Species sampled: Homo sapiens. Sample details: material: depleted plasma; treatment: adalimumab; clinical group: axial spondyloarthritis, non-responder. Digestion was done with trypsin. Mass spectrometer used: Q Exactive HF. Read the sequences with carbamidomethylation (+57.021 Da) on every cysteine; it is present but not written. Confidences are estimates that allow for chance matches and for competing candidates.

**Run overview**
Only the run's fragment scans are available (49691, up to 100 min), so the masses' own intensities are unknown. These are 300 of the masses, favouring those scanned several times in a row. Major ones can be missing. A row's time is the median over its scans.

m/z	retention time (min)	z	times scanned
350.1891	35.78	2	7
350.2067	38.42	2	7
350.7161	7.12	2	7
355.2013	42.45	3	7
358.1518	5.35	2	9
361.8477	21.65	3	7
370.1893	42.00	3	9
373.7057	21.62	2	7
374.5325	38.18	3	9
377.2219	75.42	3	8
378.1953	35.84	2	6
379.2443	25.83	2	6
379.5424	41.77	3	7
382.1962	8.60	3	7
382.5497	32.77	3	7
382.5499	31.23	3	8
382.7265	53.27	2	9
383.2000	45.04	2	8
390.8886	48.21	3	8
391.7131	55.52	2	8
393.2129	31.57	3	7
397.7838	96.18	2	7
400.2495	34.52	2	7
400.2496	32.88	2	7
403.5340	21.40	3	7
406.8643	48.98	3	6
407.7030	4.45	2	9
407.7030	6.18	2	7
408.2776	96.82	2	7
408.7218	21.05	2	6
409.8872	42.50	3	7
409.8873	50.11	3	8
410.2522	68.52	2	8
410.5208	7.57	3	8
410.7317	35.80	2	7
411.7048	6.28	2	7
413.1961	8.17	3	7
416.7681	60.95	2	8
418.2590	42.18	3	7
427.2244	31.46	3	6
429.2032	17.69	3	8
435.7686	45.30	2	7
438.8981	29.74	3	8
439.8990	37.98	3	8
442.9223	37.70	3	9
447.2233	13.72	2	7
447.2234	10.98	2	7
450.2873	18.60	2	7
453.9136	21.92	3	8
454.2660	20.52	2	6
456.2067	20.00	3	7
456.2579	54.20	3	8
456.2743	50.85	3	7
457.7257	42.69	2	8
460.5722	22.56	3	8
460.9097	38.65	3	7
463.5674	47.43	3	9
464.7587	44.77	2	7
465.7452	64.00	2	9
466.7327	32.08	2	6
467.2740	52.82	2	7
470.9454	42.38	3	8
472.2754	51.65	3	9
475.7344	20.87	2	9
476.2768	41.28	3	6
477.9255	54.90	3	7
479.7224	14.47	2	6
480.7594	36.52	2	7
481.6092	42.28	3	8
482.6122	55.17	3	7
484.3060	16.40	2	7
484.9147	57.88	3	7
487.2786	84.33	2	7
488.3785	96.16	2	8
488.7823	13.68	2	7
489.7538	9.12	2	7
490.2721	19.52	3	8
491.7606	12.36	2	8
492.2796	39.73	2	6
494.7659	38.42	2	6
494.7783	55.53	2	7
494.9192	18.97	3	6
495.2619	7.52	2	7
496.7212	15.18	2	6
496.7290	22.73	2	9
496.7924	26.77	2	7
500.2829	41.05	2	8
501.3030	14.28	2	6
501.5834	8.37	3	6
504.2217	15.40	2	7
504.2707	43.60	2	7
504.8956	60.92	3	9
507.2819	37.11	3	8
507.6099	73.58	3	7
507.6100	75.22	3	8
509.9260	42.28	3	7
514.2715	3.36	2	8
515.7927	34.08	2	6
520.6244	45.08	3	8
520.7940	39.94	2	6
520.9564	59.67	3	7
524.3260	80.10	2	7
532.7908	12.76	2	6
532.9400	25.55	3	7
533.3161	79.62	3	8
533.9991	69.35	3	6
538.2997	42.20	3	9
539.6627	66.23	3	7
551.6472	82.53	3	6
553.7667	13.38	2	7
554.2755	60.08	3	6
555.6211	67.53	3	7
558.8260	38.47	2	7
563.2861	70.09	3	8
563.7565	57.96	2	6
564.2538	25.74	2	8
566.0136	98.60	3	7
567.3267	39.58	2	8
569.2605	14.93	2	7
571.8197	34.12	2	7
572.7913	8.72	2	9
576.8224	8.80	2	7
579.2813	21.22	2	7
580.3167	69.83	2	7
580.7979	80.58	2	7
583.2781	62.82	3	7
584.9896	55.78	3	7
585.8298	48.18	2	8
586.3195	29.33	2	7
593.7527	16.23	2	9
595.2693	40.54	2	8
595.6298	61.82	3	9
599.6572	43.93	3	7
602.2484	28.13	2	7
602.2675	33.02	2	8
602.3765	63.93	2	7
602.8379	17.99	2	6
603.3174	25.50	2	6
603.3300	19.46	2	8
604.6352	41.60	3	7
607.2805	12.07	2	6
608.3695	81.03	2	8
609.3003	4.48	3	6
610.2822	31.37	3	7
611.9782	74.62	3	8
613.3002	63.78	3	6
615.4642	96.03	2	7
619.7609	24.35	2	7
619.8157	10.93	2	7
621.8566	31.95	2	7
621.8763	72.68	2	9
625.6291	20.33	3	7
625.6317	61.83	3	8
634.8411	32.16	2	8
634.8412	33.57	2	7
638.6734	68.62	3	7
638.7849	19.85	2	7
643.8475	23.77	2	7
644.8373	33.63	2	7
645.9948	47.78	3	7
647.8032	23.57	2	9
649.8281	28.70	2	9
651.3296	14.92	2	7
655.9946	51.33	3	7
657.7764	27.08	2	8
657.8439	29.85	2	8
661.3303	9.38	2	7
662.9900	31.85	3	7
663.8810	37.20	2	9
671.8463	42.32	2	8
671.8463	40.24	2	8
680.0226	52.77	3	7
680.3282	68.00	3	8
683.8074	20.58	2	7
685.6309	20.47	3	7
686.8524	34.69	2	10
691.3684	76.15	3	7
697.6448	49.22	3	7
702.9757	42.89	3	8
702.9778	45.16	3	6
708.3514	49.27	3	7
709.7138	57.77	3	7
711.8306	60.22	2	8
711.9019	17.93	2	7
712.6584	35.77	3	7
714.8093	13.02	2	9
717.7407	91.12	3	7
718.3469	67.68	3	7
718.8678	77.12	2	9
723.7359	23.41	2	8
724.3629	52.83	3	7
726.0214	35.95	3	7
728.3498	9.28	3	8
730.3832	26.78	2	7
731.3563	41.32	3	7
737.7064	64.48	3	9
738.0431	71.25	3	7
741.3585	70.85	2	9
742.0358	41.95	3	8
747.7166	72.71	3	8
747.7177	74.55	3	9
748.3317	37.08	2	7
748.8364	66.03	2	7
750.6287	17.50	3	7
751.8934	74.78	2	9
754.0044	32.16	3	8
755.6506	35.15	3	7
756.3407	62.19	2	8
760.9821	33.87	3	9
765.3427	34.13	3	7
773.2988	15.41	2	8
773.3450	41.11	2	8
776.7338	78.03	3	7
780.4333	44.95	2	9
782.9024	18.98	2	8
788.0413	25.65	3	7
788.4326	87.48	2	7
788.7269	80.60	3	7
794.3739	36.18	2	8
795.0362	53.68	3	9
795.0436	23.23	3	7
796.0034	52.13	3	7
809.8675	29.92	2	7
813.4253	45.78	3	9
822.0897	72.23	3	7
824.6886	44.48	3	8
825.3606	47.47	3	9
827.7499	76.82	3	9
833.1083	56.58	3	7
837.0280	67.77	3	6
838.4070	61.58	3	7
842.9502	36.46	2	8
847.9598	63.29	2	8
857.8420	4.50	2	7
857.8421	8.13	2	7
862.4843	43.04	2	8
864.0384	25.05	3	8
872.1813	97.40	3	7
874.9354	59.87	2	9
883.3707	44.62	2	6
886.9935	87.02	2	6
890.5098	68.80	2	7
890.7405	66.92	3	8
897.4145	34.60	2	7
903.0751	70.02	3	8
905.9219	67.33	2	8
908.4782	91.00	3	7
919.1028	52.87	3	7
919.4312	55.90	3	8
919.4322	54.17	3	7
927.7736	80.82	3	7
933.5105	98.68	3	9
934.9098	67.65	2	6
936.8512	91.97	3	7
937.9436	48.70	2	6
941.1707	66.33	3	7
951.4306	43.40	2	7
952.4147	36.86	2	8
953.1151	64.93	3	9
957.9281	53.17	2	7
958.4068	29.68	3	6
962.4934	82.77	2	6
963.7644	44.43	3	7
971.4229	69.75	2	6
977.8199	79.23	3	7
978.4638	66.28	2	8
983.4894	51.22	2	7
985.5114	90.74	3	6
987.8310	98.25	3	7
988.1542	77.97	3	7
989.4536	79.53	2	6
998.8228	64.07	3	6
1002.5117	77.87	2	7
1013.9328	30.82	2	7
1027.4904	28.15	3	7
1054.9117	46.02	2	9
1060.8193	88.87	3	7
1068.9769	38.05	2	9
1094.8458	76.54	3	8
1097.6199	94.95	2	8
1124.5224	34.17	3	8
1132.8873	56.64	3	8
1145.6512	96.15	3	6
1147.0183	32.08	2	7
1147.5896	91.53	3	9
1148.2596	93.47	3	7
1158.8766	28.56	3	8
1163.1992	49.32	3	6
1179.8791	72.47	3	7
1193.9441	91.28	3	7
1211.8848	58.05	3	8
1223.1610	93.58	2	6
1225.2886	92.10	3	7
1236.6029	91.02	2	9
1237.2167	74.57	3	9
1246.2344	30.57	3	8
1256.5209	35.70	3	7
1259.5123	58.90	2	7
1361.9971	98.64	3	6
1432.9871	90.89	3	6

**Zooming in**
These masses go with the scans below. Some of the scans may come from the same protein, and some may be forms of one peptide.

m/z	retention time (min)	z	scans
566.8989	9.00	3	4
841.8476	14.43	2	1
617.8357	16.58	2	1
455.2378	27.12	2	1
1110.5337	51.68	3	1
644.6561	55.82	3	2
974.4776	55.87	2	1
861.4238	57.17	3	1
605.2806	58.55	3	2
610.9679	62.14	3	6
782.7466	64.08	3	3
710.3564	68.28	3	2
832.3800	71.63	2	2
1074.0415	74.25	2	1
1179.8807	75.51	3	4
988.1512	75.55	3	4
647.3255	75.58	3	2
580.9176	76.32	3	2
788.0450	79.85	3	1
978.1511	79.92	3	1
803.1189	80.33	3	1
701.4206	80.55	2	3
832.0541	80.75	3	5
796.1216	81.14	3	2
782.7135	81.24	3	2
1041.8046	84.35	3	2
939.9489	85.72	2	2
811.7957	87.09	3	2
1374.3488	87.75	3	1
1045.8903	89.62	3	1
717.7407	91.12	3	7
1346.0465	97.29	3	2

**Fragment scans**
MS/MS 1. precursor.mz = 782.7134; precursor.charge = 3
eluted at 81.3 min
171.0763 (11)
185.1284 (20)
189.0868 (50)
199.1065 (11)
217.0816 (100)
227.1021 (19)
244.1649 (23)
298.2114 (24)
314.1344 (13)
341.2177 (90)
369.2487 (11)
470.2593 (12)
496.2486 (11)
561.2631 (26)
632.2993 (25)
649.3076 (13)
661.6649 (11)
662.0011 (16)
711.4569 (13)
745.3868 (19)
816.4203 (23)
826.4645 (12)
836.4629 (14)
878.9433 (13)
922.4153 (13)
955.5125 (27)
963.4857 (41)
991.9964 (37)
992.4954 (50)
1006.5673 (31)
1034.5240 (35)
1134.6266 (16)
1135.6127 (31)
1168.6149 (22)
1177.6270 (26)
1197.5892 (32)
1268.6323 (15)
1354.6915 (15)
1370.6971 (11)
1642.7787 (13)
Annotated peaks:
ion	m/z
y2 +PK	244.16
y3 +P	341.22
y4 +E	470.26
y7 +DLK	826.46
y8 +E	955.51
y10 +NV	1168.61
y11 +W	1354.69
y14++ +SW[Oxidation]L	878.94
y16++ +PE	992.00
y16+++	661.66
b2 +SE	217.08
a2	189.09
int PE-CO	199.11
int PE	227.10
int PES	314.13
y16+++ M+1	662.00
y16++ M+1	992.50
What it could be:
* SEFPESW[Oxidation]LWNVEDLKEPPK	0.40
* SEFPESWLW[Oxidation]NVEDLKEPPK	0.30
* anything else	0.30
Protein: Complement C3 (C3, P01024), if the peptide is right

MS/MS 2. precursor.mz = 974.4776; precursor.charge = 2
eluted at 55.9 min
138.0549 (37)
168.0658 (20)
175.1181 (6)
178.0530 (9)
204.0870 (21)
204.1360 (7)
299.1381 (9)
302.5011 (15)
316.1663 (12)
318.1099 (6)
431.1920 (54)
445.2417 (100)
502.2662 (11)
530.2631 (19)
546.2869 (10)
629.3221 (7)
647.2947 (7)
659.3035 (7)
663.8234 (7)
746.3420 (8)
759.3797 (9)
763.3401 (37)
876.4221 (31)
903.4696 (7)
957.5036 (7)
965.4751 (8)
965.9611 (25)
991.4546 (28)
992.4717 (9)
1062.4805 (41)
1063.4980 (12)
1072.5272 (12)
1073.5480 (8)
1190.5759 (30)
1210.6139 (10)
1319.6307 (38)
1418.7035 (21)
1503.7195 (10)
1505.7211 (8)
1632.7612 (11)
Annotated peaks:
ion	m/z
y2 +GK	204.14
y5 +PGS	445.24
y6 +T	546.29
y8 +GC	763.34
y9 +I	876.42
y10 +D	991.45
y11 +A	1062.48
y12 +K	1190.58
y13 +E	1319.63
y14 +V	1418.70
y15++ +V	759.38
y16 +D	1632.76
b2 +IW[Oxidation]	316.17
b3 +D	431.19
b4 +V	530.26
b5 +V	629.32
b8 +EKA	957.50
b9 +D	1072.53
b13	1503.72
a4	502.27
precursor-H2O++	965.48
precursor-NH3++	965.96
int W[Oxidation]D	318.11
What it could be:
* IW[Oxidation]DVVEKADIGCTPGSGK	0.75
* anything else	0.25
Protein: Complement C3 (C3, P01024), if the peptide is right

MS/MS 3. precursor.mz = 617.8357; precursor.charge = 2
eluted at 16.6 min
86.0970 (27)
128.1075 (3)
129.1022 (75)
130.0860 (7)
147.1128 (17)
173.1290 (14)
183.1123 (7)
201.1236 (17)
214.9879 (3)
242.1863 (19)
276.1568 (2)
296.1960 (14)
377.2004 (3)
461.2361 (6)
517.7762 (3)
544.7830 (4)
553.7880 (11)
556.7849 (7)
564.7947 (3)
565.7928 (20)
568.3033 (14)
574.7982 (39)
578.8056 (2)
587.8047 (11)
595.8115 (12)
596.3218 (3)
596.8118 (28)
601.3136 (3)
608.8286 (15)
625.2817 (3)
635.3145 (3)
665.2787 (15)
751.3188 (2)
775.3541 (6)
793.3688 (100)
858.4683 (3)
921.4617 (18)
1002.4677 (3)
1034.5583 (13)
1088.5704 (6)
Annotated peaks:
ion	m/z
y1 +K	147.11
y2 +E	276.16
y3 +T	377.20
y5 +PE[Cation:Na]	625.28
y7 +PA	793.37
y8 +K	921.46
y8++	461.24
y9 +I	1034.56
y9++	517.78
y10++ +T	568.30
b2 +VT	201.12
b8	858.47
b10 +TE	1088.57
b10++	544.78
y1-H2O	129.10
y1-NH3	130.09
y7-H2O	775.35
b2-H2O	183.11
b3-H2O	296.20
a2	173.13
precursor-H2O++	608.83
int IK	242.19
imm. L/I	86.10
What it could be:
* VTIKPAPETEK, carrying a sodium ion in place of a proton (+21.982 Da) at an undetermined site	0.90
Protein: Complement C3 (C3, P01024)

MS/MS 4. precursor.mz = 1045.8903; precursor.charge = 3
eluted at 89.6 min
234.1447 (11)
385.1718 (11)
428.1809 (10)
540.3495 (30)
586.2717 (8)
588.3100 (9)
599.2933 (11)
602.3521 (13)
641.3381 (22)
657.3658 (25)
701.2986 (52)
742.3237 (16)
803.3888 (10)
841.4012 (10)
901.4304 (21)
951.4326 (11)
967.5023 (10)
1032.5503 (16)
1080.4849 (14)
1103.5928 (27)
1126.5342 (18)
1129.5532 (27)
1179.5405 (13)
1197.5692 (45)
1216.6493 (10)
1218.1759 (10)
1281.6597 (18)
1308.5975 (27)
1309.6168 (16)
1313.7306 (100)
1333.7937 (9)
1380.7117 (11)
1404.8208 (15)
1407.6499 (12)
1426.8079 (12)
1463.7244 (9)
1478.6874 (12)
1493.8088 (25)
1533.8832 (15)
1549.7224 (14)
Annotated peaks:
ion	m/z
y12	1333.79
y13 +A	1404.82
y14 +E	1533.88
b4	586.27
b5 +D	701.30
b15++	901.43
What it could be:
* NRWEDPGKQLYN[Deamidated]VEATSYALLALLQLK via the M+1 peak	0.40
* NRWEDPGKQ[Deamidated]LYNVEATSYALLALLQLK via the M+1 peak	0.15
* anything else	0.45
Protein: Complement C3 (C3, P01024), if the peptide is right

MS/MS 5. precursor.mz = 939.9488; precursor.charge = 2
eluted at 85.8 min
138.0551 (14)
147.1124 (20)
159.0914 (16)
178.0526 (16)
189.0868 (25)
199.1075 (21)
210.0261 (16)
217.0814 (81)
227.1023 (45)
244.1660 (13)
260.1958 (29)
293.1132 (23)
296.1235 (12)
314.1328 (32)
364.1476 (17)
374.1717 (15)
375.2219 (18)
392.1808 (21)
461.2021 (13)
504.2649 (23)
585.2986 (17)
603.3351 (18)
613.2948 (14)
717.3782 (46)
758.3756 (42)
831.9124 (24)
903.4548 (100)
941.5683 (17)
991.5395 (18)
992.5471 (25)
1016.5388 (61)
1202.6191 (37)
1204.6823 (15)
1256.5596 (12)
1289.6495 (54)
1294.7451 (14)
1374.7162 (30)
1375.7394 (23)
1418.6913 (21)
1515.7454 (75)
Annotated peaks:
ion	m/z
y1 +K	147.11
y2 +L	260.20
y3 +D	375.22
y4 +E	504.26
y5 +V	603.34
y6 +N	717.38
y7 +W	903.45
y8 +L	1016.54
y9 +W	1202.62
y10 +S	1289.65
y11 +E	1418.69
y12 +P	1515.75
y12++	758.38
y13++ +F	831.91
b2 +SE	217.08
b3 +F	364.15
b4 +P	461.20
a2	189.09
int PE-CO	199.11
int PE	227.10
int PES-H2O	296.12
int PES	314.13
int EFP	374.17
int PESWL	613.29
imm. W	159.09
What it could be:
* SEFPESWLWNVEDLK	0.99
Protein: Complement C3 (C3, P01024)

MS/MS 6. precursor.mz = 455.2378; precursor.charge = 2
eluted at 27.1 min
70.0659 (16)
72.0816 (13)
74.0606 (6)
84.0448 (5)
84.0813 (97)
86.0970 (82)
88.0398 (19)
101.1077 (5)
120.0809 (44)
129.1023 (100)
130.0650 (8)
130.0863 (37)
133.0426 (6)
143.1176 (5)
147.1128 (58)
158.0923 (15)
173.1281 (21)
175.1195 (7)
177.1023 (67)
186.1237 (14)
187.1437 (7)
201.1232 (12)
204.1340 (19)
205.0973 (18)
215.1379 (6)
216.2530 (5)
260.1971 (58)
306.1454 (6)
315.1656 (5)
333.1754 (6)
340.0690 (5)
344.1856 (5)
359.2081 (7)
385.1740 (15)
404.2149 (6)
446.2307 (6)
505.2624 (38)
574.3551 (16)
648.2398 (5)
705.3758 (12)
Annotated peaks:
ion	m/z
y1 +K	147.11
y2 +G	204.13
y3 +E	333.18
y4 +A	404.21
y5 +T	505.26
y7 +TV	705.38
b2 +GF	205.10
b3 +T	306.15
y1-H2O	129.10
y1-NH3	130.09
y2-H2O	186.12
y3-H2O	315.17
y7-H2O++	344.19
a2	177.10
precursor-H2O++	446.23
imm. V	72.08
imm. T	74.06
imm. E-H2O	84.04
imm. K-NH3	84.08
imm. K	101.11
imm. F	120.08
What it could be:
* GFTVTAEGK	0.99
Protein: Complement C3 (C3, P01024)

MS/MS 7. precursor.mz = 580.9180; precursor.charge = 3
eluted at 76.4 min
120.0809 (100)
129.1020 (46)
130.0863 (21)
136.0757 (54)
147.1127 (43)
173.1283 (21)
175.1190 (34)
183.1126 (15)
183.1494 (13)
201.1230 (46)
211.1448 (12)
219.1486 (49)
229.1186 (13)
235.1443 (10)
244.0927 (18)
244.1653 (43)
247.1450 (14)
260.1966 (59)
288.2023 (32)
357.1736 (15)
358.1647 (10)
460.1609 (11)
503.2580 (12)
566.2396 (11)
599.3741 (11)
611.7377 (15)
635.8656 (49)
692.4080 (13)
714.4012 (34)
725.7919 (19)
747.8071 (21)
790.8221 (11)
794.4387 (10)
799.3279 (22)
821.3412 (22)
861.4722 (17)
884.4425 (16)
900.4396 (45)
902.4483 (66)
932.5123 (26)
Annotated peaks:
ion	m/z
y1 +R	175.12
y2 +L	288.20
y6	794.44
y11++	747.81
y12++ +F	821.34
b2 +VF	247.15
a2	219.15
imm. F	120.08
imm. Y	136.08
What it could be:
* VFLDCCNYITELR + a calcium ion in place of two protons (+37.947 Da) (site open)	0.40
* anything else	0.60
Protein: Complement C3 (C3, P01024), if the peptide is right

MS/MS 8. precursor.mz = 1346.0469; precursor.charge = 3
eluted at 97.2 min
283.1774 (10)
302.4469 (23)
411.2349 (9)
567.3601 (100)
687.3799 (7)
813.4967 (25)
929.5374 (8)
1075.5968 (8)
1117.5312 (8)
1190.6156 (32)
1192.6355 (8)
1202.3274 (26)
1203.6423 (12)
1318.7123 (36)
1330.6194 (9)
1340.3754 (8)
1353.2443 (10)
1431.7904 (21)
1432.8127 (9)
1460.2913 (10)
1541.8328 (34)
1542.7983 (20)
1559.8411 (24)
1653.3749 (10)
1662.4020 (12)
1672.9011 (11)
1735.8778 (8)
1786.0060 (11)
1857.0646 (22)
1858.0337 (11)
Annotated peaks:
ion	m/z
y5	567.36
y7 +FV	813.50
y9 +FD	1075.60
y10 +D	1190.62
y11 +K	1318.71
y12 +L	1431.79
y13 +Q	1559.84
y15 +LL	1786.01
y16 +A	1857.06
y24++	1353.24
y26++ +N[Deamidated]V	1460.29
y27++ +Y	1541.83
y29++ +QL	1662.40
b9	1117.53
y29-H2O++	1653.37
precursor-NH3+++	1340.38
int PGK	283.18
int PGKQ	411.23
int PGKQLY	687.38
What it could be:
* WEDPGKQLYN[Deamidated]VEATSYALLALLQLKDFDFVPPVVR	0.50
* WEDPGKQLYNVEATSYALLALLQLKDFDFVPPVVR via the M+1 peak	0.25
* anything else	0.25
Protein: Complement C3 (C3, P01024), if the peptide is right

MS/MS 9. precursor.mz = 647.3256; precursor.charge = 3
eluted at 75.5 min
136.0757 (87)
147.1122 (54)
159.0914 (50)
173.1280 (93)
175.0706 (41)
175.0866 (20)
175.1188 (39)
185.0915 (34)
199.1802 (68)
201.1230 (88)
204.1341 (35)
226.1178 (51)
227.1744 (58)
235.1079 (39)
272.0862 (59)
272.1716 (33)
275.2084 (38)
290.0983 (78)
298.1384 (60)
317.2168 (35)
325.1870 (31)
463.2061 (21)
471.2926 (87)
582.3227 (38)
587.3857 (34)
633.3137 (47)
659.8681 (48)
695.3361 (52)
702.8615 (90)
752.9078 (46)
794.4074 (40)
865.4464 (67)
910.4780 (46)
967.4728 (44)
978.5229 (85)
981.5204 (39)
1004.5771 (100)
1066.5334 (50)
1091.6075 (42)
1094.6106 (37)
Annotated peaks:
ion	m/z
y1 +K	147.11
y2 +K	275.21
y6	695.34
y7 +V	794.41
y8 +A	865.45
y9 +L	978.52
y10 +I	1091.61
y12-H2O++	702.86
b3-H2O	298.14
a2	175.07
imm. W	159.09
What it could be:
* DSITTW[Oxidation]EILAVSMSDKK	0.35
* anything else	0.65
Protein: Complement C3 (C3, P01024), if the peptide is right

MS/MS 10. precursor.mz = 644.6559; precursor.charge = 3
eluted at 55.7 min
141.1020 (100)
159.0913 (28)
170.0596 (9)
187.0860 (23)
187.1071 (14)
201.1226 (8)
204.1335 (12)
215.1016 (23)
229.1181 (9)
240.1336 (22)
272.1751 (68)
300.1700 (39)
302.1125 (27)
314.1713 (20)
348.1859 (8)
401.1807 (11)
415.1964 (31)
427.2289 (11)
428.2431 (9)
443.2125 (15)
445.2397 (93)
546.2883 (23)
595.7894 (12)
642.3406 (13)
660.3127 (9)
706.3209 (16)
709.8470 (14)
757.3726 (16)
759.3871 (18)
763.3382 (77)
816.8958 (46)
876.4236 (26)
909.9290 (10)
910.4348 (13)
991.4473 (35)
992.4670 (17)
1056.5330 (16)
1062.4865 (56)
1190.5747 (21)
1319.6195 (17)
Annotated peaks:
ion	m/z
y2 +GK	204.13
y4 +GS	348.19
y5 +P	445.24
y6 +T	546.29
y7 +C	706.32
y8 +G	763.34
y9 +I	876.42
y10 +D	991.45
y11 +A	1062.49
y12 +K	1190.57
y12++	595.79
y13 +E	1319.62
y13++	660.31
y14++ +V	709.85
y15++ +V	759.39
y16++ +D	816.90
y17++ +W	909.93
b2 +IW	300.17
b3 +D	415.20
b9	1056.53
y2-NH3	187.11
y5-H2O	427.23
a2	272.18
int VE-CO	201.12
int DV	215.10
int VE	229.12
int WD	302.11
int DVV	314.17
int WDV	401.18
int DVVE	443.21
imm. W	159.09
y17++ M+1	910.43
What it could be:
* IWDVVEKADIGCTPGSGK	0.99
Protein: Complement C3 (C3, P01024)

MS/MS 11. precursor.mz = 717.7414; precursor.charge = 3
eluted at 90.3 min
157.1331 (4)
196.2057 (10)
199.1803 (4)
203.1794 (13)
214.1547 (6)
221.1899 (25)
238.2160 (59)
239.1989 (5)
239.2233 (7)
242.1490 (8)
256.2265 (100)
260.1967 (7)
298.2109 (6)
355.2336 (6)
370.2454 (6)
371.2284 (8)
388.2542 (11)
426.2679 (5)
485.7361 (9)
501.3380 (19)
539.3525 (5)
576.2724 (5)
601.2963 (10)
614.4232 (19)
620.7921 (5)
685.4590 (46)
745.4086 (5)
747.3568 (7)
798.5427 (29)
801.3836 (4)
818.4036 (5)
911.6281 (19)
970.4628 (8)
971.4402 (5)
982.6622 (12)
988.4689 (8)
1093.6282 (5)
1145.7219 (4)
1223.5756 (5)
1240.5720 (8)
Annotated peaks:
ion	m/z
y2 +LK	260.20
y3 +Q	388.25
y4 +L	501.34
y5 +L	614.42
y6 +A	685.46
y7 +L	798.54
y8 +L	911.63
y9 +A	982.66
y10 +Y	1145.72
b2 +QL	242.15
b6	747.36
b7 +A	818.40
b11	1240.57
y3-H2O	370.25
y3-NH3	371.23
b5-NH3	601.30
b7-NH3	801.38
b9-H2O	988.47
a2	214.15
int ALL	298.21
int LLQ	355.23
int ALLQ	426.27
What it could be:
* QLYNVEATSYALLALLQLK	0.99
Protein: Complement C3 (C3, P01024)

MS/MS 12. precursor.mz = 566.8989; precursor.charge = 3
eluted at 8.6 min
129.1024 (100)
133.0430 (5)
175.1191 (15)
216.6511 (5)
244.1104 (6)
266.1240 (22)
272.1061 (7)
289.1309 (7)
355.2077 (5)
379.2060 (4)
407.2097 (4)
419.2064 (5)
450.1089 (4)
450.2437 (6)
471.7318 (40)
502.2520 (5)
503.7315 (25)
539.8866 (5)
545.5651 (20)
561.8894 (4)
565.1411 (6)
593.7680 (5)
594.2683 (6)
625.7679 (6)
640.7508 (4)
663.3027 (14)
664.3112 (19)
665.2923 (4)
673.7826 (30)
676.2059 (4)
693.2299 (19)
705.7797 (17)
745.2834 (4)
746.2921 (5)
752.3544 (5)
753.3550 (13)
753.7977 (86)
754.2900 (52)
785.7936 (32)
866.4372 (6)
Annotated peaks:
ion	m/z
y1 +R	175.12
y3 +PM[Oxidation]	419.21
y8++	503.73
y10++ +ED	625.77
y11++ +C	705.78
y12++ +C	785.79
b2 +KC	289.13
b5 +CED	693.23
b10++	640.75
y3-CH4SO	355.21
y8-CH4SO++	471.73
y10-CH4SO++	593.77
y11-CH4SO++	673.78
y12-CH4SO++	753.80
b2-NH3	272.11
b5-NH3	676.21
precursor-CH4SO+++	545.57
int CCE	450.11
int CCED	565.14
imm. C(cam)	133.04
y10-CH4SO++ M+1	594.27
What it could be:
* KCCEDGMRENPM[Oxidation]R	0.98
Protein: Complement C3 (C3, P01024)

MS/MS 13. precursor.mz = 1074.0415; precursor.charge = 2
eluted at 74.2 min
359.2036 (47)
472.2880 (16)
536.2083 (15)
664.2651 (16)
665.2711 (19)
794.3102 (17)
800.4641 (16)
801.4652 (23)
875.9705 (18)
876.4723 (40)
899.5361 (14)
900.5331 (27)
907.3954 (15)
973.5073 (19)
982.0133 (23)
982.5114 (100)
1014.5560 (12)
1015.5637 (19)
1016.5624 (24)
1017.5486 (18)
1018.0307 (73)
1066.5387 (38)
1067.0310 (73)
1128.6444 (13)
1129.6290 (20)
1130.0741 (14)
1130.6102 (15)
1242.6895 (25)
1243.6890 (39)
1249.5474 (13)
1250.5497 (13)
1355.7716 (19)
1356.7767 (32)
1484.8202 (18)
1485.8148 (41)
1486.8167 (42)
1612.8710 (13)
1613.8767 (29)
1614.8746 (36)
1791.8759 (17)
Annotated peaks:
ion	m/z
y3 +PSR	359.20
y4 +L	472.29
y7 +SLQ	800.46
y8 +V	899.54
y9 +D	1014.56
b5	536.21
b6 +Q	664.27
What it could be:
* DAPDHQELNLDVSLQLPSR	0.90
Protein: Complement C3 (C3, P01024)

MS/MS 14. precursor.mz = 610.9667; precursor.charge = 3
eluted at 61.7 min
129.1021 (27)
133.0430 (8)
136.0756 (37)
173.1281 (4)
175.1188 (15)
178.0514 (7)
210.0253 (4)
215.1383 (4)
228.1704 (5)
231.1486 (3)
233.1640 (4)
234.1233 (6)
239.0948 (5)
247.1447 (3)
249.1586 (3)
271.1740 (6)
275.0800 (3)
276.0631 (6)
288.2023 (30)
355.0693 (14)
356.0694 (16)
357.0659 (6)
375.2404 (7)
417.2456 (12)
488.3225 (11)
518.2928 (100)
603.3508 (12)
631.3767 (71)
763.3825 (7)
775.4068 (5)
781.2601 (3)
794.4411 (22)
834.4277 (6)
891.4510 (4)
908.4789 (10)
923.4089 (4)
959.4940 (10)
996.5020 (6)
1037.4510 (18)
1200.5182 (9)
Annotated peaks:
ion	m/z
y1 +R	175.12
y2 +L	288.20
y3 +E	417.25
y4 +T	518.29
y5 +I	631.38
y6 +Y	794.44
y7 +N	908.48
b2 +KV	228.17
b3 +F	375.24
b4 +L	488.32
b5 +D	603.35
b6 +C	763.38
b7 +C	923.41
b8 +N	1037.45
b9 +Y	1200.52
y2-NH3	271.17
y7-NH3	891.45
int IT	215.14
int VF	247.14
int CN	275.08
int DC	276.06
imm. C(cam)	133.04
imm. Y	136.08
What it could be:
* KVFLDCCNYITELR	0.99
Protein: Complement C3 (C3, P01024)

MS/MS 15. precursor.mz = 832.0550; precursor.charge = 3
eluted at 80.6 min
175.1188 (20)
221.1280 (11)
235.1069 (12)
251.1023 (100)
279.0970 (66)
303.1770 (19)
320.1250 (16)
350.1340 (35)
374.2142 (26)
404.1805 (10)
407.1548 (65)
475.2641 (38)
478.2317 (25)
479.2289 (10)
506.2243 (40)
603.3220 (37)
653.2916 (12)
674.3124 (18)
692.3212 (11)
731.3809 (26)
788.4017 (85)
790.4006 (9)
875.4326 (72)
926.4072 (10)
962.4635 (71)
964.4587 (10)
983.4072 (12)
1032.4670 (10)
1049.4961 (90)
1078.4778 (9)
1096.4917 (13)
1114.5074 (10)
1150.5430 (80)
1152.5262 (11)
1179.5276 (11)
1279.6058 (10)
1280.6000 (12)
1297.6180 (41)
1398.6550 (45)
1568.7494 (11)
Annotated peaks:
ion	m/z
y1 +R	175.12
y2 +Q	303.18
y3 +A	374.21
y4 +T	475.26
y5 +Q	603.32
y6 +Q	731.38
y7 +G	788.40
y8 +S	875.43
y9 +S	962.46
y10 +S	1049.50
y11 +T	1150.54
y12 +F	1297.62
y13 +T	1398.66
b2 +DY	279.10
b3 +A	350.13
b4 +G	407.15
b5 +V	506.22
b6 +F	653.29
b10	983.41
b11 +L	1096.49
y10-NH3	1032.47
y12-H2O	1279.61
b11-H2O	1078.48
b12-H2O	1179.53
a2	251.10
a5	478.23
int YA	235.11
y12-H2O M+1	1280.60
What it could be:
* DYAGVFSDAGLTFTSSSGQQTAQR	0.99
Protein: Complement C3 (C3, P01024)

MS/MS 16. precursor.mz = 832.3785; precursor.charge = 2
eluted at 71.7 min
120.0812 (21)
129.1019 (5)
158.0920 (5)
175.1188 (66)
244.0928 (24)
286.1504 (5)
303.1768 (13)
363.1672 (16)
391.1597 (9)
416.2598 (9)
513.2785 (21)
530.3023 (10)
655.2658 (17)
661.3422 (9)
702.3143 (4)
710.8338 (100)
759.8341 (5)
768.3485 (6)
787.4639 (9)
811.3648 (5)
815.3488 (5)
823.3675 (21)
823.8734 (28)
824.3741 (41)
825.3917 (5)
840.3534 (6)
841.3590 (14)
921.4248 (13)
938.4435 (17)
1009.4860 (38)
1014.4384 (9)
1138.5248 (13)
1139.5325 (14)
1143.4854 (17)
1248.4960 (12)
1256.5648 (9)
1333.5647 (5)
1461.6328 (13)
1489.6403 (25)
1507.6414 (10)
Annotated peaks:
ion	m/z
y1 +R	175.12
y2 +Q	303.18
y3 +L	416.26
y4 +N	530.30
y5 +M	661.34
y7 +NY	938.44
y8 +A	1009.49
y11++ +FLE[Cation:Na]	710.83
y12++ +D	768.35
b3 +AGD	244.09
b4 +F	391.16
b6 +LE[Cation:Na]	655.27
b8 +AN	840.35
b11 +YMN	1248.50
b13 +LQ	1489.64
y1-NH3	158.09
y2-NH3	286.15
y4-NH3	513.28
y7-NH3	921.42
y9-NH3	1143.49
y10-NH3	1256.56
y11-NH3++	702.31
y12-NH3++	759.83
a4	363.17
a13	1461.63
precursor-H2O++	823.37
precursor-NH3++	823.87
imm. F	120.08
precursor-NH3++ M+1	824.37
What it could be:
* AGDFLEANYMNLQR + a sodium ion in place of a proton (+21.982 Da) (site open)	0.90
Protein: Complement C3 (C3, P01024)

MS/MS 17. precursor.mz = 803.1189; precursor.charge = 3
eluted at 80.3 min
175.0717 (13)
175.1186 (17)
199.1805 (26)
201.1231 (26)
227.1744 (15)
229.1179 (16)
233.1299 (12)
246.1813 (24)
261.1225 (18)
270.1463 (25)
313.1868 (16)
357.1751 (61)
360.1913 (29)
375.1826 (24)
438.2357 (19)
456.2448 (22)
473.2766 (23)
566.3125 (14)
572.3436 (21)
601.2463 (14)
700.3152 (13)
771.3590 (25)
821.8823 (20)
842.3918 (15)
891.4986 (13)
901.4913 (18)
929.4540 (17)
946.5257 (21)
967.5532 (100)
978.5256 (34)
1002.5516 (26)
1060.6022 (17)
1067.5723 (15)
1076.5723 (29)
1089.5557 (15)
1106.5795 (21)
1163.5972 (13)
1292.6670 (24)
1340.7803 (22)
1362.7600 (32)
Annotated peaks: none
What it could be: unassigned

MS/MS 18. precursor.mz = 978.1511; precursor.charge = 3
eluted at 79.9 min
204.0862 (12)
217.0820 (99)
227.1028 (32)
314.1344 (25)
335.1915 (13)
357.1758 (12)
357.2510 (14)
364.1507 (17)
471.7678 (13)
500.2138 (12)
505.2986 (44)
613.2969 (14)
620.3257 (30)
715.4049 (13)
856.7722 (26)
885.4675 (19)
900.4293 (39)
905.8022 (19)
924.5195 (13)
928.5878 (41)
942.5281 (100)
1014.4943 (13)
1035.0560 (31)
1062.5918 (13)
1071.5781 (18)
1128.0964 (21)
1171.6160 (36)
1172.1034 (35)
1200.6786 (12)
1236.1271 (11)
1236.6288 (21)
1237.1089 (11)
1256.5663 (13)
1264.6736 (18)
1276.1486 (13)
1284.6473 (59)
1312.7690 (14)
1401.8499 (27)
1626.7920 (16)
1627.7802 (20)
Annotated peaks:
ion	m/z
y3 +STK	335.19
y5 +GI	505.30
y6 +N[Deamidated]	620.33
y9 +PPK	942.53
y9++	471.77
y10 +E	1071.58
y16++	885.47
y18++ +LW	1035.06
y19++ +W	1128.10
y20++ +S	1171.62
y21++ +E	1236.13
y22++ +P	1284.65
y22+++	856.77
b2 +SE	217.08
b3 +F	364.15
y9-H2O	924.52
y22-NH3++	1276.15
int PE	227.10
int PES	314.13
int PESW	500.21
int PESWL	613.30
y21++ M+1	1236.63
What it could be:
* SEFPESWLWNVEDLKEPPKN[Deamidated]GISTK via the M+1 peak	0.90
Protein: Complement C3 (C3, P01024)

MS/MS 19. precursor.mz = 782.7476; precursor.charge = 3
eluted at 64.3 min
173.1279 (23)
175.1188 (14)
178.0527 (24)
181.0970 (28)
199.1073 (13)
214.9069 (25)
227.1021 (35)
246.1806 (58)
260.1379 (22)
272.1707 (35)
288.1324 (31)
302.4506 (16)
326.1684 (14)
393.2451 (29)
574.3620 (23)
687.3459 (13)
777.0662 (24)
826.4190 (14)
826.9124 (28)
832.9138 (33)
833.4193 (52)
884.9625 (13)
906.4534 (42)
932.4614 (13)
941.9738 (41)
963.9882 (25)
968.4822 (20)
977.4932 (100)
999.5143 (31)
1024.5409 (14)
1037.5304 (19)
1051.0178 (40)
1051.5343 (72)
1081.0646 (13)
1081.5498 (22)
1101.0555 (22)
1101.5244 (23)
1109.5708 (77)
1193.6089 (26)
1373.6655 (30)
Annotated peaks:
ion	m/z
y2 +VK	246.18
y3 +F	393.25
y10	1024.54
y16++	884.96
y18++ +TQ	999.51
y19++ +Y	1081.06
y20++ +G	1109.57
b9	1037.53
b15++	832.91
b16++ +F	906.45
b17++ +A	941.97
b18++ +A	977.49
b19++ +F	1051.02
y20-NH3++	1101.06
b18-H2O++	968.48
precursor-NH3+++	777.07
int Q[Deamidated]P-CO	199.11
int Q[Deamidated]P	227.10
b15++ M+1	833.42
What it could be:
* KGYTQQLAFRQ[Deamidated]PSSAFAAFVK	0.50
* KGYTQQ[Deamidated]LAFRQPSSAFAAFVK	0.30
* KGYTQ[Deamidated]QLAFRQPSSAFAAFVK	0.10
Protein: Complement C3 (C3, P01024)

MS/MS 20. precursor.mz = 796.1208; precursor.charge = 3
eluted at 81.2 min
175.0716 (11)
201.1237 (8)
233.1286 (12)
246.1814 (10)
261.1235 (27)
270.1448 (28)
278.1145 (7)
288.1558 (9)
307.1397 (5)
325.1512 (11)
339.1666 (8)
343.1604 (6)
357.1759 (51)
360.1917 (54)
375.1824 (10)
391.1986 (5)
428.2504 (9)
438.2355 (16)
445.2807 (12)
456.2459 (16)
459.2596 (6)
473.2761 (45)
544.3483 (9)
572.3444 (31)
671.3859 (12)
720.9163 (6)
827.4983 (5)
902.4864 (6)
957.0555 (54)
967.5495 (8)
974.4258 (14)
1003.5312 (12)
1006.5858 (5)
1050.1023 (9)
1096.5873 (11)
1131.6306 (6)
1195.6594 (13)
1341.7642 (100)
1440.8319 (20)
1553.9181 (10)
Annotated peaks:
ion	m/z
y2 +VK	246.18
y8	902.49
y9 +T	1003.53
y10 +K	1131.63
y12 +PL	1341.76
y12++	671.39
y13 +V	1440.83
y13++	720.92
y14 +I	1553.92
y17++ +PYV	957.06
y19++ +SV	1050.10
b2 +SS	175.07
b3 +L	288.16
b3-H2O	270.14
b4-H2O	357.18
b5-H2O	456.25
int SL	201.12
int PY-CO	233.13
int PY	261.12
int VPY	360.19
int VPYV	459.26
int PYVI	473.28
int PYVIV	572.34
What it could be:
* SSLSVPYVIVPLKTGLQ[Deamidated]EVEVK	0.90
Protein: Complement C3 (C3, P01024)

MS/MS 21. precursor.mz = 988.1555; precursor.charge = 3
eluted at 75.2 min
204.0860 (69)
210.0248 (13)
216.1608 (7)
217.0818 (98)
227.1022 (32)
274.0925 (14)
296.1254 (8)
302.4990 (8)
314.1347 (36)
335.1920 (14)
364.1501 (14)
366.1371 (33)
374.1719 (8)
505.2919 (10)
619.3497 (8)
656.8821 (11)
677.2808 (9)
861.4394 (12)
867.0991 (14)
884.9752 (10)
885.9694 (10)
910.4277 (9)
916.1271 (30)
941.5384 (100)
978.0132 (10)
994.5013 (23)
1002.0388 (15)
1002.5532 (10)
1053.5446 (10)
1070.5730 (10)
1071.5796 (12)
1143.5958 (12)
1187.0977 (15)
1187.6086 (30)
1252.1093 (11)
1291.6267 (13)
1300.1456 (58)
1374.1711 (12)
Annotated peaks:
ion	m/z
y3 +STK	335.19
y5 +GI	505.29
y6 +N	619.35
y9 +PPK	941.54
y10 +E	1070.57
y16++	884.98
y17++ +W	978.01
y19++ +W[Dioxidation]L	1143.60
y20++ +S	1187.10
y22++ +PE	1300.15
y22+++	867.10
y23+++ +F	916.13
b2 +SE	217.08
b3 +F	364.15
b6 +PES	677.28
y10-NH3	1053.54
y22-NH3++	1291.63
int PE	227.10
int PES-H2O	296.13
int PES	314.13
int EFP	374.17
y10 M+1	1071.58
y20++ M+1	1187.61
What it could be:
* SEFPESW[Dioxidation]LWNVEDLKEPPKNGISTK	0.35
* anything else	0.65
Protein: Complement C3 (C3, P01024), if the peptide is right

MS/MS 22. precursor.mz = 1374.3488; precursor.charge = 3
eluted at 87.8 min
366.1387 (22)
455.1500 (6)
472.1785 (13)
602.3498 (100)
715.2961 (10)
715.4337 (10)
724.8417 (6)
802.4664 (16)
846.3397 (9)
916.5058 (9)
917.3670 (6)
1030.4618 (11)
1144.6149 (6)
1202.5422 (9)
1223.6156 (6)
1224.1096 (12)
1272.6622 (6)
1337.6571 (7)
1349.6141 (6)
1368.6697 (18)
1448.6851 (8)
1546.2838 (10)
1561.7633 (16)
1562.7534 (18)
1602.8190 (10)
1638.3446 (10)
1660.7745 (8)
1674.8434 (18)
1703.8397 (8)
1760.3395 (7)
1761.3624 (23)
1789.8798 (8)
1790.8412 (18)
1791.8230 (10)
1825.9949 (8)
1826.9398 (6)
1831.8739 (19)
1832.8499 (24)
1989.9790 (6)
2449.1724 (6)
Annotated peaks:
ion	m/z
y6	602.35
y7 +L	715.43
y8 +S	802.47
y9 +N	916.51
y11 +Q[Deamidated]V	1144.61
y14 +CEE	1562.75
y16 +DI	1790.84
y18 +AK	1989.98
y22++	1224.11
y28++	1546.28
y29++ +L	1602.82
y30++ +A	1638.34
y32++ +DM	1761.36
b4	472.18
b6 +KD	715.30
b7 +M	846.34
b8 +A	917.37
b9 +L	1030.46
b11 +TA	1202.54
b12 +F	1349.61
b13 +V	1448.69
b13++	724.84
b14 +L	1561.76
b15 +I	1674.84
b22++	1223.62
b31++	1760.34
b4-NH3	455.15
precursor-NH3+++	1368.67
What it could be:
* NNNEKDMALTAFVLISLQEAKDICEEQ[Deamidated]VNSLPGSITK	0.90
* NNNEKDMALTAFVLISLQEAKDICEEQVN[Deamidated]SLPGSITK	0.05
Protein: Complement C3 (C3, P01024)

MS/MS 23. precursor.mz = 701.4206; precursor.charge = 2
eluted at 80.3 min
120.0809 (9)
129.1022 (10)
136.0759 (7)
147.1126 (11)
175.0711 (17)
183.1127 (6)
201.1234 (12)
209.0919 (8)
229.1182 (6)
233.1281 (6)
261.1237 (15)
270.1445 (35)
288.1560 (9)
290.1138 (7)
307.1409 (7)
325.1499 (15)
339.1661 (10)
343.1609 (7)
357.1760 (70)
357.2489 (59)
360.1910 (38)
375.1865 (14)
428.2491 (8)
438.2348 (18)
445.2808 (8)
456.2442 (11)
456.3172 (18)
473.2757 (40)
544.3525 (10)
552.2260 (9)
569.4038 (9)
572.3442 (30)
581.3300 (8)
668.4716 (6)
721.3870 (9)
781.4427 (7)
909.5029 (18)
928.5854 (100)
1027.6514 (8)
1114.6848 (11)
Relative to scan 20, the neutral mass is about 984.51 Da lighter. Shared peaks include that scan's b2 and b3. Moved by the same mass: that scan's y10 to 147.11 (y1 here), y12 to 357.25 (y3 here), y13 to 456.32 (y4 here), y14 to 569.40 (y5 here).
Annotated peaks:
ion	m/z
y1 +K	147.11
y3 +PL	357.25
y4 +V	456.32
y5 +I	569.40
y6 +V	668.47
y8 +PY	928.59
y9 +V	1027.65
y10 +S	1114.68
b2 +SS	175.07
b3 +L	288.16
b4 +S	375.19
y1-H2O	129.10
b3-H2O	270.14
b4-H2O	357.18
b5-H2O	456.24
int SL-H2O	183.11
int SL	201.12
int PY-CO	233.13
int PY	261.12
int VPY	360.19
int PYVI	473.28
int PYVIV	572.34
imm. Y	136.08
What it could be:
* SSLSVPYVIVPLK	0.99
Protein: Complement C3 (C3, P01024)

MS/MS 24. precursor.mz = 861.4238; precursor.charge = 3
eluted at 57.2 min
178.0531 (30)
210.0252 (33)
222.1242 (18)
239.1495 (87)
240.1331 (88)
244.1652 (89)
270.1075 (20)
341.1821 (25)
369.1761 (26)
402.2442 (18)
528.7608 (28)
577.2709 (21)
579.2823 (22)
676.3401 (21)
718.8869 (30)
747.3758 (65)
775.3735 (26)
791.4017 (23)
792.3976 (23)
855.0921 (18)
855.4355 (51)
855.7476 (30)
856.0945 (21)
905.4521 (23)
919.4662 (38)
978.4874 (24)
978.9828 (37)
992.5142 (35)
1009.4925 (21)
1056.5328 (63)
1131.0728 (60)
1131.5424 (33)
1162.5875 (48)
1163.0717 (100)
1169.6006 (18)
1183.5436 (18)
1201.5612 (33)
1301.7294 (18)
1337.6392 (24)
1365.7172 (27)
Annotated peaks:
ion	m/z
y4	402.24
y7 +EM[Oxidation]I	791.40
y8 +Q	919.47
y9 +H	1056.53
y9++	528.76
y10 +I	1169.60
y12 +PV	1365.72
y13++ +A	718.89
y16++ +Q[Deamidated]ED	905.45
y17++ +F	978.98
y21++	1163.07
y12-CH4SO	1301.73
b2-H2O	240.13
precursor-H2O+++	855.44
precursor-NH3+++	855.75
int PDG	270.11
int KPD	341.18
int PDGV	369.18
What it could be:
* Q[Deamidated]KPDGVFQ[Deamidated]EDAPVIHQEM[Oxidation]IGGLR	0.55
* QKPDGVFQ[Deamidated]EDAPVIHQEM[Oxidation]IGGLR via the M+1 peak	0.30
* anything else	0.15
Protein: Complement C3 (C3, P01024)

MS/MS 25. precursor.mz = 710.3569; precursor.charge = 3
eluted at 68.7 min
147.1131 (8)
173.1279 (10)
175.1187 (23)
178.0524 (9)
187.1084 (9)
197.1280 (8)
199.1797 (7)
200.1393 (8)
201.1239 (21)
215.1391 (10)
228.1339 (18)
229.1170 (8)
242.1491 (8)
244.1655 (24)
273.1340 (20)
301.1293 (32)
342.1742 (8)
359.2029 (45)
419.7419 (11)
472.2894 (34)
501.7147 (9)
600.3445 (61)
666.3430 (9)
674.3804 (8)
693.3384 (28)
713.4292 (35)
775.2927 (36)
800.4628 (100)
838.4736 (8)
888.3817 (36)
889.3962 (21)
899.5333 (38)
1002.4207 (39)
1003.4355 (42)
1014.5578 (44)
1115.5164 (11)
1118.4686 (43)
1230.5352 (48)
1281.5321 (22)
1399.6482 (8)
Annotated peaks:
ion	m/z
y1 +R	175.12
y3 +PS	359.20
y4 +L	472.29
y5 +Q	600.34
y6 +L	713.43
y7 +S	800.46
y8 +V	899.53
y9 +D	1014.56
b7	775.29
b8 +L	888.38
b9 +N	1002.42
b9++	501.71
b10 +L	1115.52
b11 +D	1230.54
y3-NH3	342.17
y4-NH3++	228.13
int SL-CO	173.13
int VS	187.11
int SL	201.12
int LD	229.12
int LQ	242.15
What it could be:
* D[Dehydrated]APDHQELNLDVSLQLPSR	0.35
* DAPD[Dehydrated]HQELNLDVSLQLPSR	0.35
* DAPDHQE[Dehydrated]LNLDVSLQLPSR	0.20
* anything else	0.10
Protein: Complement C3 (C3, P01024)

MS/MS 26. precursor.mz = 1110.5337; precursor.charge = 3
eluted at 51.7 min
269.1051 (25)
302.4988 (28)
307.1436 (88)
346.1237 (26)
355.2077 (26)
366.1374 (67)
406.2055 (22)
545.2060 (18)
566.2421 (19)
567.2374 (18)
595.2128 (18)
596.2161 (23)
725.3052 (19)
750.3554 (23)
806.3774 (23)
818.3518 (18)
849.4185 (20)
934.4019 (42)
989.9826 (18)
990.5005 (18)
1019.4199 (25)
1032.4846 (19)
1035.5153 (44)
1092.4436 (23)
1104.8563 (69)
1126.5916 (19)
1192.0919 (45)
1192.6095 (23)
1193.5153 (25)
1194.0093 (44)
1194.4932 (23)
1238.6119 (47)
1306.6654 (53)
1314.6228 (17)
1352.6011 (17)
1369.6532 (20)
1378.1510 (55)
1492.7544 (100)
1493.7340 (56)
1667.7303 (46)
Annotated peaks:
ion	m/z
y3 +HAK	355.21
y6 +TMY	750.36
y7 +V	849.42
y9 +SV	1035.52
y12 +GTL	1306.67
y14 +GQ[Deamidated]	1492.75
y19++	989.98
y23++	1192.09
y26++ +ENE	1378.15
b3 +SEE	346.12
b7	818.35
y26-NH3++	1369.65
b10-H2O++	567.24
precursor-NH3+++	1104.86
What it could be:
* SEETKENEGFTVTAEGKGQ[Deamidated]GTLSVVTMYHAK	0.85
* anything else	0.15
Protein: Complement C3 (C3, P01024)

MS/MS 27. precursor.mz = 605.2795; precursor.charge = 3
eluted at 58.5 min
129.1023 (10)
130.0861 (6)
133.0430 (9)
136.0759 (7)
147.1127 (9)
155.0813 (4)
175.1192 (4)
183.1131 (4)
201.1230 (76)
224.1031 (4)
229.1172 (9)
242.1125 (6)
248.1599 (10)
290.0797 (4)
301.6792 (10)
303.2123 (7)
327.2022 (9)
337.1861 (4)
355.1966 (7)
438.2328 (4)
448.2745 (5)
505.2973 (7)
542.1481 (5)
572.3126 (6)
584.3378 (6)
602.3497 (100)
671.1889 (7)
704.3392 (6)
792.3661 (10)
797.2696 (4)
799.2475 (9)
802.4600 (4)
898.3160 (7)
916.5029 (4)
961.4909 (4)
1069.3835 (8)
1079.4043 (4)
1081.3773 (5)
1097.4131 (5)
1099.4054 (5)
Relative to scan 22, the neutral mass is about 2307.21 Da lighter. The peaks in common include that scan's y6, y8 and y9.
Annotated peaks:
ion	m/z
y1 +K	147.11
y2 +T	248.16
y4 +SI	448.27
y5 +G	505.30
y6 +P	602.35
y6++	301.68
y8 +SL	802.46
y9 +N	916.50
b2 +DI	229.12
b4 +CE[Cation:Al]	542.15
b5 +E	671.19
b6 +Q	799.25
b7 +V	898.32
y1-H2O	129.10
y1-NH3	130.09
y6-H2O	584.34
y13-H2O++	704.34
b9-H2O	1081.38
a2	201.12
int PG	155.08
int PGS-H2O	224.10
int PGS	242.11
int SLPG	355.20
imm. C(cam)	133.04
What it could be:
* DICEEQVNSLPGSITK with an aluminium ion in place of three protons (+23.958 Da) (unlocalised)	0.90
Protein: Complement C3 (C3, P01024)

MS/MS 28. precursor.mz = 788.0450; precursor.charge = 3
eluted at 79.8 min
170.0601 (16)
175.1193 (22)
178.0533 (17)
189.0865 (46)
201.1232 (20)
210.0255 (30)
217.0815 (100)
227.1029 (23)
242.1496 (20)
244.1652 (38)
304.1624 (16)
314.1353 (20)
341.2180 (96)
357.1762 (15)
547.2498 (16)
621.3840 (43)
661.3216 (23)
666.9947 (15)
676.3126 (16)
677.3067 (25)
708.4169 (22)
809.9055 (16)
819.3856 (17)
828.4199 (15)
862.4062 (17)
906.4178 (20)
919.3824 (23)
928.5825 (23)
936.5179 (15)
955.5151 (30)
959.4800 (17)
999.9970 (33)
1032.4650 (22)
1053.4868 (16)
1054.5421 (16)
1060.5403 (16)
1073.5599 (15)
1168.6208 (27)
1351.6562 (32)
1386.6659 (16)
Annotated peaks:
ion	m/z
y2 +PK	244.17
y3 +P	341.22
y8	955.52
y10 +NV	1168.62
y16++	1000.00
y16+++	666.99
b2 +SE	217.08
a2	189.09
int PES	314.14
What it could be:
* SEFPESWLW[Dioxidation]NVEDLKEPPK	0.30
* SEFPESW[Dioxidation]LWNVEDLKEPPK	0.05
* anything else	0.65
Protein: Complement C3 (C3, P01024), if the peptide is right

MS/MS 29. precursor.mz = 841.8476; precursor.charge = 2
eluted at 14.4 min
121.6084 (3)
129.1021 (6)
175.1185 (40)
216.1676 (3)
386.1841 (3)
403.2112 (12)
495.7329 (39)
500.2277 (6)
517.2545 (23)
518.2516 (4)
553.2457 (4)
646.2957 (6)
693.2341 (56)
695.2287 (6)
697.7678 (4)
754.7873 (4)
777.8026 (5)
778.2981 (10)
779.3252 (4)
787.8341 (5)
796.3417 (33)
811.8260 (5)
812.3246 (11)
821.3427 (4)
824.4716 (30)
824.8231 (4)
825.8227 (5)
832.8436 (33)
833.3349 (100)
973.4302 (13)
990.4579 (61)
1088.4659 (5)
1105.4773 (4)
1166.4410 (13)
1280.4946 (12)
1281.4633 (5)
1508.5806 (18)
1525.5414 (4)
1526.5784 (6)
Against scan 12, this peptide measures about 15.99 Da lighter. Recurring here: that scan's b5 and y1. Shifted by that mass, divided by the ion's charge: scan 12's y3 to 403.21, y8++ to 495.73, y12++ to 777.80.
Annotated peaks:
ion	m/z
y1 +R	175.12
y3 +PM	403.21
y4 +N	517.25
y5 +E	646.30
y8 +GMR	990.46
y8++	495.73
y9 +D	1105.48
y9++	553.25
y12++ +CCE	777.80
b5	693.23
b9	1166.44
b10 +N	1280.49
b12 +PM	1508.58
b12++	754.79
y3-NH3	386.18
y4-NH3	500.23
y8-NH3	973.43
y9-NH3	1088.47
precursor-H2O++	832.84
precursor-NH3++	833.33
y12++ M+1	778.30
What it could be:
* KCCEDGMRENPMR	0.99
Protein: Complement C3 (C3, P01024)

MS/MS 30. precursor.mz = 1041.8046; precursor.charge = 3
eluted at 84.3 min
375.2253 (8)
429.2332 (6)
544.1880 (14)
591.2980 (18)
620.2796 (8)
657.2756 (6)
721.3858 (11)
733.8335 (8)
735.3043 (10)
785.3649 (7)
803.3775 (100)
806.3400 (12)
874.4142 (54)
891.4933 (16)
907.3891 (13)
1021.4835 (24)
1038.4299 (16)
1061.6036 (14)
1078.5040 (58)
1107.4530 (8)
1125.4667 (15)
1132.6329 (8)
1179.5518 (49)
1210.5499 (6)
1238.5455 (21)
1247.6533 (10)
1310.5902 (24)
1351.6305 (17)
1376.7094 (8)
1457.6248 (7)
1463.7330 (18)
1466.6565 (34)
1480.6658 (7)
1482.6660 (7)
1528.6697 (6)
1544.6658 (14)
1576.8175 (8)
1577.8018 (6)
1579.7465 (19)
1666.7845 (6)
Annotated peaks:
ion	m/z
y3 +DLK	375.23
y5 +TD	591.30
y7 +PD	803.38
y8 +A	874.41
y9 +F	1021.48
y10 +G	1078.50
y11 +T	1179.55
y12 +M	1310.59
y13 +M[Oxidation]	1457.62
y14 +S	1544.67
y27++	1480.67
b5	620.28
b6 +D	735.30
b7 +A	806.34
b8 +T	907.39
b9 +M	1038.43
b10 +S	1125.47
b11 +I	1238.55
b12 +L	1351.63
b13 +D	1466.66
b13++	733.83
b14 +I	1579.75
b15 +S	1666.78
y7-H2O	785.36
b10-H2O	1107.45
a11	1210.55
int SILD	429.23
int PDTDD	544.19
int PDTDDL	657.28
What it could be:
* YRGDQDATMSILDISM[Oxidation]MTGFAPDTDDLK	0.95
* YRGDQDATMSILDISMM[Oxidation]TGFAPDTDDLK	0.05
Protein: Complement C3 (C3, P01024)
Looks chimeric with: AGAFCLSEDAGLGISSTASLR/2 at m/z 1042.01, with y7 721.39, y9 891.49, y12 1132.63, y13 1247.65, y14 1376.71, y15 1463.73, y16 1576.82

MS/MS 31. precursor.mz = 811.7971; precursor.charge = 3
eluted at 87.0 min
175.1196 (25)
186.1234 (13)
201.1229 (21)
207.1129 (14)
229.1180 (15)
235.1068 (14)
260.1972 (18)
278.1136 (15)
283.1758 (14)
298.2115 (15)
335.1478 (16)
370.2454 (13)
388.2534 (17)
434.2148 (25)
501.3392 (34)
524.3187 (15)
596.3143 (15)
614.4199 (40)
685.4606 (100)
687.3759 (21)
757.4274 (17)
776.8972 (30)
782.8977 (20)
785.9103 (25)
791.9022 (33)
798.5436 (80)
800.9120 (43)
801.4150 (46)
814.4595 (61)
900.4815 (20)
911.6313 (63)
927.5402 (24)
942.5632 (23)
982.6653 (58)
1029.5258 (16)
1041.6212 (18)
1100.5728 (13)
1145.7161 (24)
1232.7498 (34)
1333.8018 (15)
Relative to scan 11, this peptide measures about 282.17 Da heavier. Recurring here: scan 11's y3, y4, y5, y6, y7, y8, y9 and y10. Shifted by that mass: scan 11's b2 to 524.32 (b5 here), b6 to 1029.53 (b9 here), b7 to 1100.57 (b10 here).
Annotated peaks:
ion	m/z
y2 +LK	260.20
y3 +Q	388.25
y4 +L	501.34
y5 +L	614.42
y6 +A	685.46
y7 +L	798.54
y8 +L	911.63
y9 +A	982.67
y10 +Y	1145.72
y11 +S	1232.75
y12 +T	1333.80
b3 +PGK	283.18
b5 +QL	524.32
b6 +Y	687.38
b7 +N	801.42
b8 +V	900.48
b9 +E	1029.53
b10 +A	1100.57
y3-H2O	370.25
int GK	186.12
int VE-CO	201.12
int YA-CO	207.11
int VE	229.12
int YA	235.11
int YN	278.11
int ALL	298.21
What it could be:
* PGKQLYNVEATSYALLALLQLK	0.99
Protein: Complement C3 (C3, P01024)

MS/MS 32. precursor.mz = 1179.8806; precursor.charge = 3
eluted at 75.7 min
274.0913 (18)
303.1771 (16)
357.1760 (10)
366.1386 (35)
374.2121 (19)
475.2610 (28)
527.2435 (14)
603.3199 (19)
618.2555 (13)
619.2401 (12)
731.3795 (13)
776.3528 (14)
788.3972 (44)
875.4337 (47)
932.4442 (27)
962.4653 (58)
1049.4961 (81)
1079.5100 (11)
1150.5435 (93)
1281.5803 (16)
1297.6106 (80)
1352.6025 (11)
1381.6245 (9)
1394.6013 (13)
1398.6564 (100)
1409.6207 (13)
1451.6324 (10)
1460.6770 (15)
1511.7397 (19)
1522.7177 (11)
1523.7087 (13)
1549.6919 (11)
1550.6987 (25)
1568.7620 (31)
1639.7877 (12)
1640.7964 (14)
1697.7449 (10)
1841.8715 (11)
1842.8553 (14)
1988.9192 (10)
Against scan 15, this peptide measures about 1043.48 Da heavier. The peaks in common include scan 15's y6, y7, y8, y9, y10, y11, y12 and y13. Moved by the same mass: scan 15's b5 to 1549.69 (b16 here).
Annotated peaks:
ion	m/z
y2 +QR	303.18
y3 +A	374.21
y4 +T	475.26
y5 +Q	603.32
y6 +Q	731.38
y7 +G	788.40
y8 +S	875.43
y9 +S	962.47
y10 +S	1049.50
y11 +T	1150.54
y12 +F	1297.61
y13 +T	1398.66
y14 +L	1511.74
y15 +G	1568.76
y16 +A	1639.79
y18 +SD	1841.87
y19 +F	1988.92
y29++	1460.68
b4	357.18
b6 +CT	618.26
b16	1549.69
y13-NH3	1381.62
y16 M+1	1640.80
What it could be:
* ADIGCTPGSGKDYAGVFSDAGLTFTSSSGQQTAQR	0.99
Protein: Complement C3 (C3, P01024)

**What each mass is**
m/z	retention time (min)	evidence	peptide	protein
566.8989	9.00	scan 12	KCCEDGMRENPM[Oxidation]R	C3
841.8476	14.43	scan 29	KCCEDGMRENPMR	C3
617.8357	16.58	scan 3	VTIKPAPETEK, carrying a sodium ion in place of a proton (+21.982 Da) at an undetermined site	C3
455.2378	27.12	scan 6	GFTVTAEGK	C3
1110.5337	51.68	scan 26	SEETKENEGFTVTAEGKGQ[Deamidated]GTLSVVTMYHAK	C3
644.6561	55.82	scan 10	IWDVVEKADIGCTPGSGK	C3
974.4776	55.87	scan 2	IW[Oxidation]DVVEKADIGCTPGSGK (uncertain)	C3, if the peptide is right
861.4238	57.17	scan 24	Q[Deamidated]KPDGVFQ[Deamidated]EDAPVIHQEM[Oxidation]IGGLR (uncertain)	C3
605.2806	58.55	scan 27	DICEEQVNSLPGSITK, carrying an aluminium ion in place of three protons (+23.958 Da) at an undetermined site	C3
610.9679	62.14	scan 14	KVFLDCCNYITELR	C3
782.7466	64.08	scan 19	KGYTQQLAFRQ[Deamidated]PSSAFAAFVK (site uncertain)	C3
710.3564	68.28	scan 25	D[Dehydrated]APDHQELNLDVSLQLPSR (site uncertain)	C3
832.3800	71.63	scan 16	AGDFLEANYMNLQR with a sodium ion in place of a proton (+21.982 Da); the site is not settled	C3
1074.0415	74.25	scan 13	DAPDHQELNLDVSLQLPSR	C3
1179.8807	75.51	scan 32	ADIGCTPGSGKDYAGVFSDAGLTFTSSSGQQTAQR	C3
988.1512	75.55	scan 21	SEFPESW[Dioxidation]LWNVEDLKEPPKNGISTK (only a guess)	C3, if the peptide is right
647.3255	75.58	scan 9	DSITTW[Oxidation]EILAVSMSDKK (only a guess)	C3, if the peptide is right
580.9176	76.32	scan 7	VFLDCCNYITELR plus a calcium ion in place of two protons (+37.947 Da), site not determined (only a guess)	C3, if the peptide is right
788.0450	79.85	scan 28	SEFPESWLW[Dioxidation]NVEDLKEPPK (only a guess)	C3, if the peptide is right
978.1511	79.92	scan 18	SEFPESWLWNVEDLKEPPKN[Deamidated]GISTK via the M+1 peak	C3
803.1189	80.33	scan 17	unassigned	-
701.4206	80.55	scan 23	SSLSVPYVIVPLK	C3
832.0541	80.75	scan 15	DYAGVFSDAGLTFTSSSGQQTAQR	C3
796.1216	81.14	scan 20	SSLSVPYVIVPLKTGLQ[Deamidated]EVEVK	C3
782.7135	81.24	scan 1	SEFPESW[Oxidation]LWNVEDLKEPPK (only a guess)	C3, if the peptide is right
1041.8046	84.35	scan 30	YRGDQDATMSILDISM[Oxidation]MTGFAPDTDDLK (site uncertain)	C3
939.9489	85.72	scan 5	SEFPESWLWNVEDLK	C3
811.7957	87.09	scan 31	PGKQLYNVEATSYALLALLQLK	C3
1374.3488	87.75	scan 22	NNNEKDMALTAFVLISLQEAKDICEEQ[Deamidated]VNSLPGSITK (site uncertain)	C3
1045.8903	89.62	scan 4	NRWEDPGKQLYN[Deamidated]VEATSYALLALLQLK via the M+1 peak (only a guess)	C3, if the peptide is right
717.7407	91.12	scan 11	QLYNVEATSYALLALLQLK	C3
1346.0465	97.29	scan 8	WEDPGKQLYN[Deamidated]VEATSYALLALLQLKDFDFVPPVVR (uncertain)	C3, if the peptide is right

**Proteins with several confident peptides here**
- Scans 3, 5, 6, 10, 11, 12, 13, 14, 15, 16, 18, 19, 20, 22, 23, 24, 25, 26, 27, 29, 30, 31 and 32: 21 peptides of Complement C3 (C3, P01024). These scans cover residues 616-657, 692-704, 722-735, 765-789, 892-913, 1051-1071, 1112-1185, 1223-1244, 1285-1303, 1321-1351, 1365-1375 and 1392-1419 of its 1663 residues. Scans 1, 2, 4, 7, 8, 9, 21 and 28 may belong here too.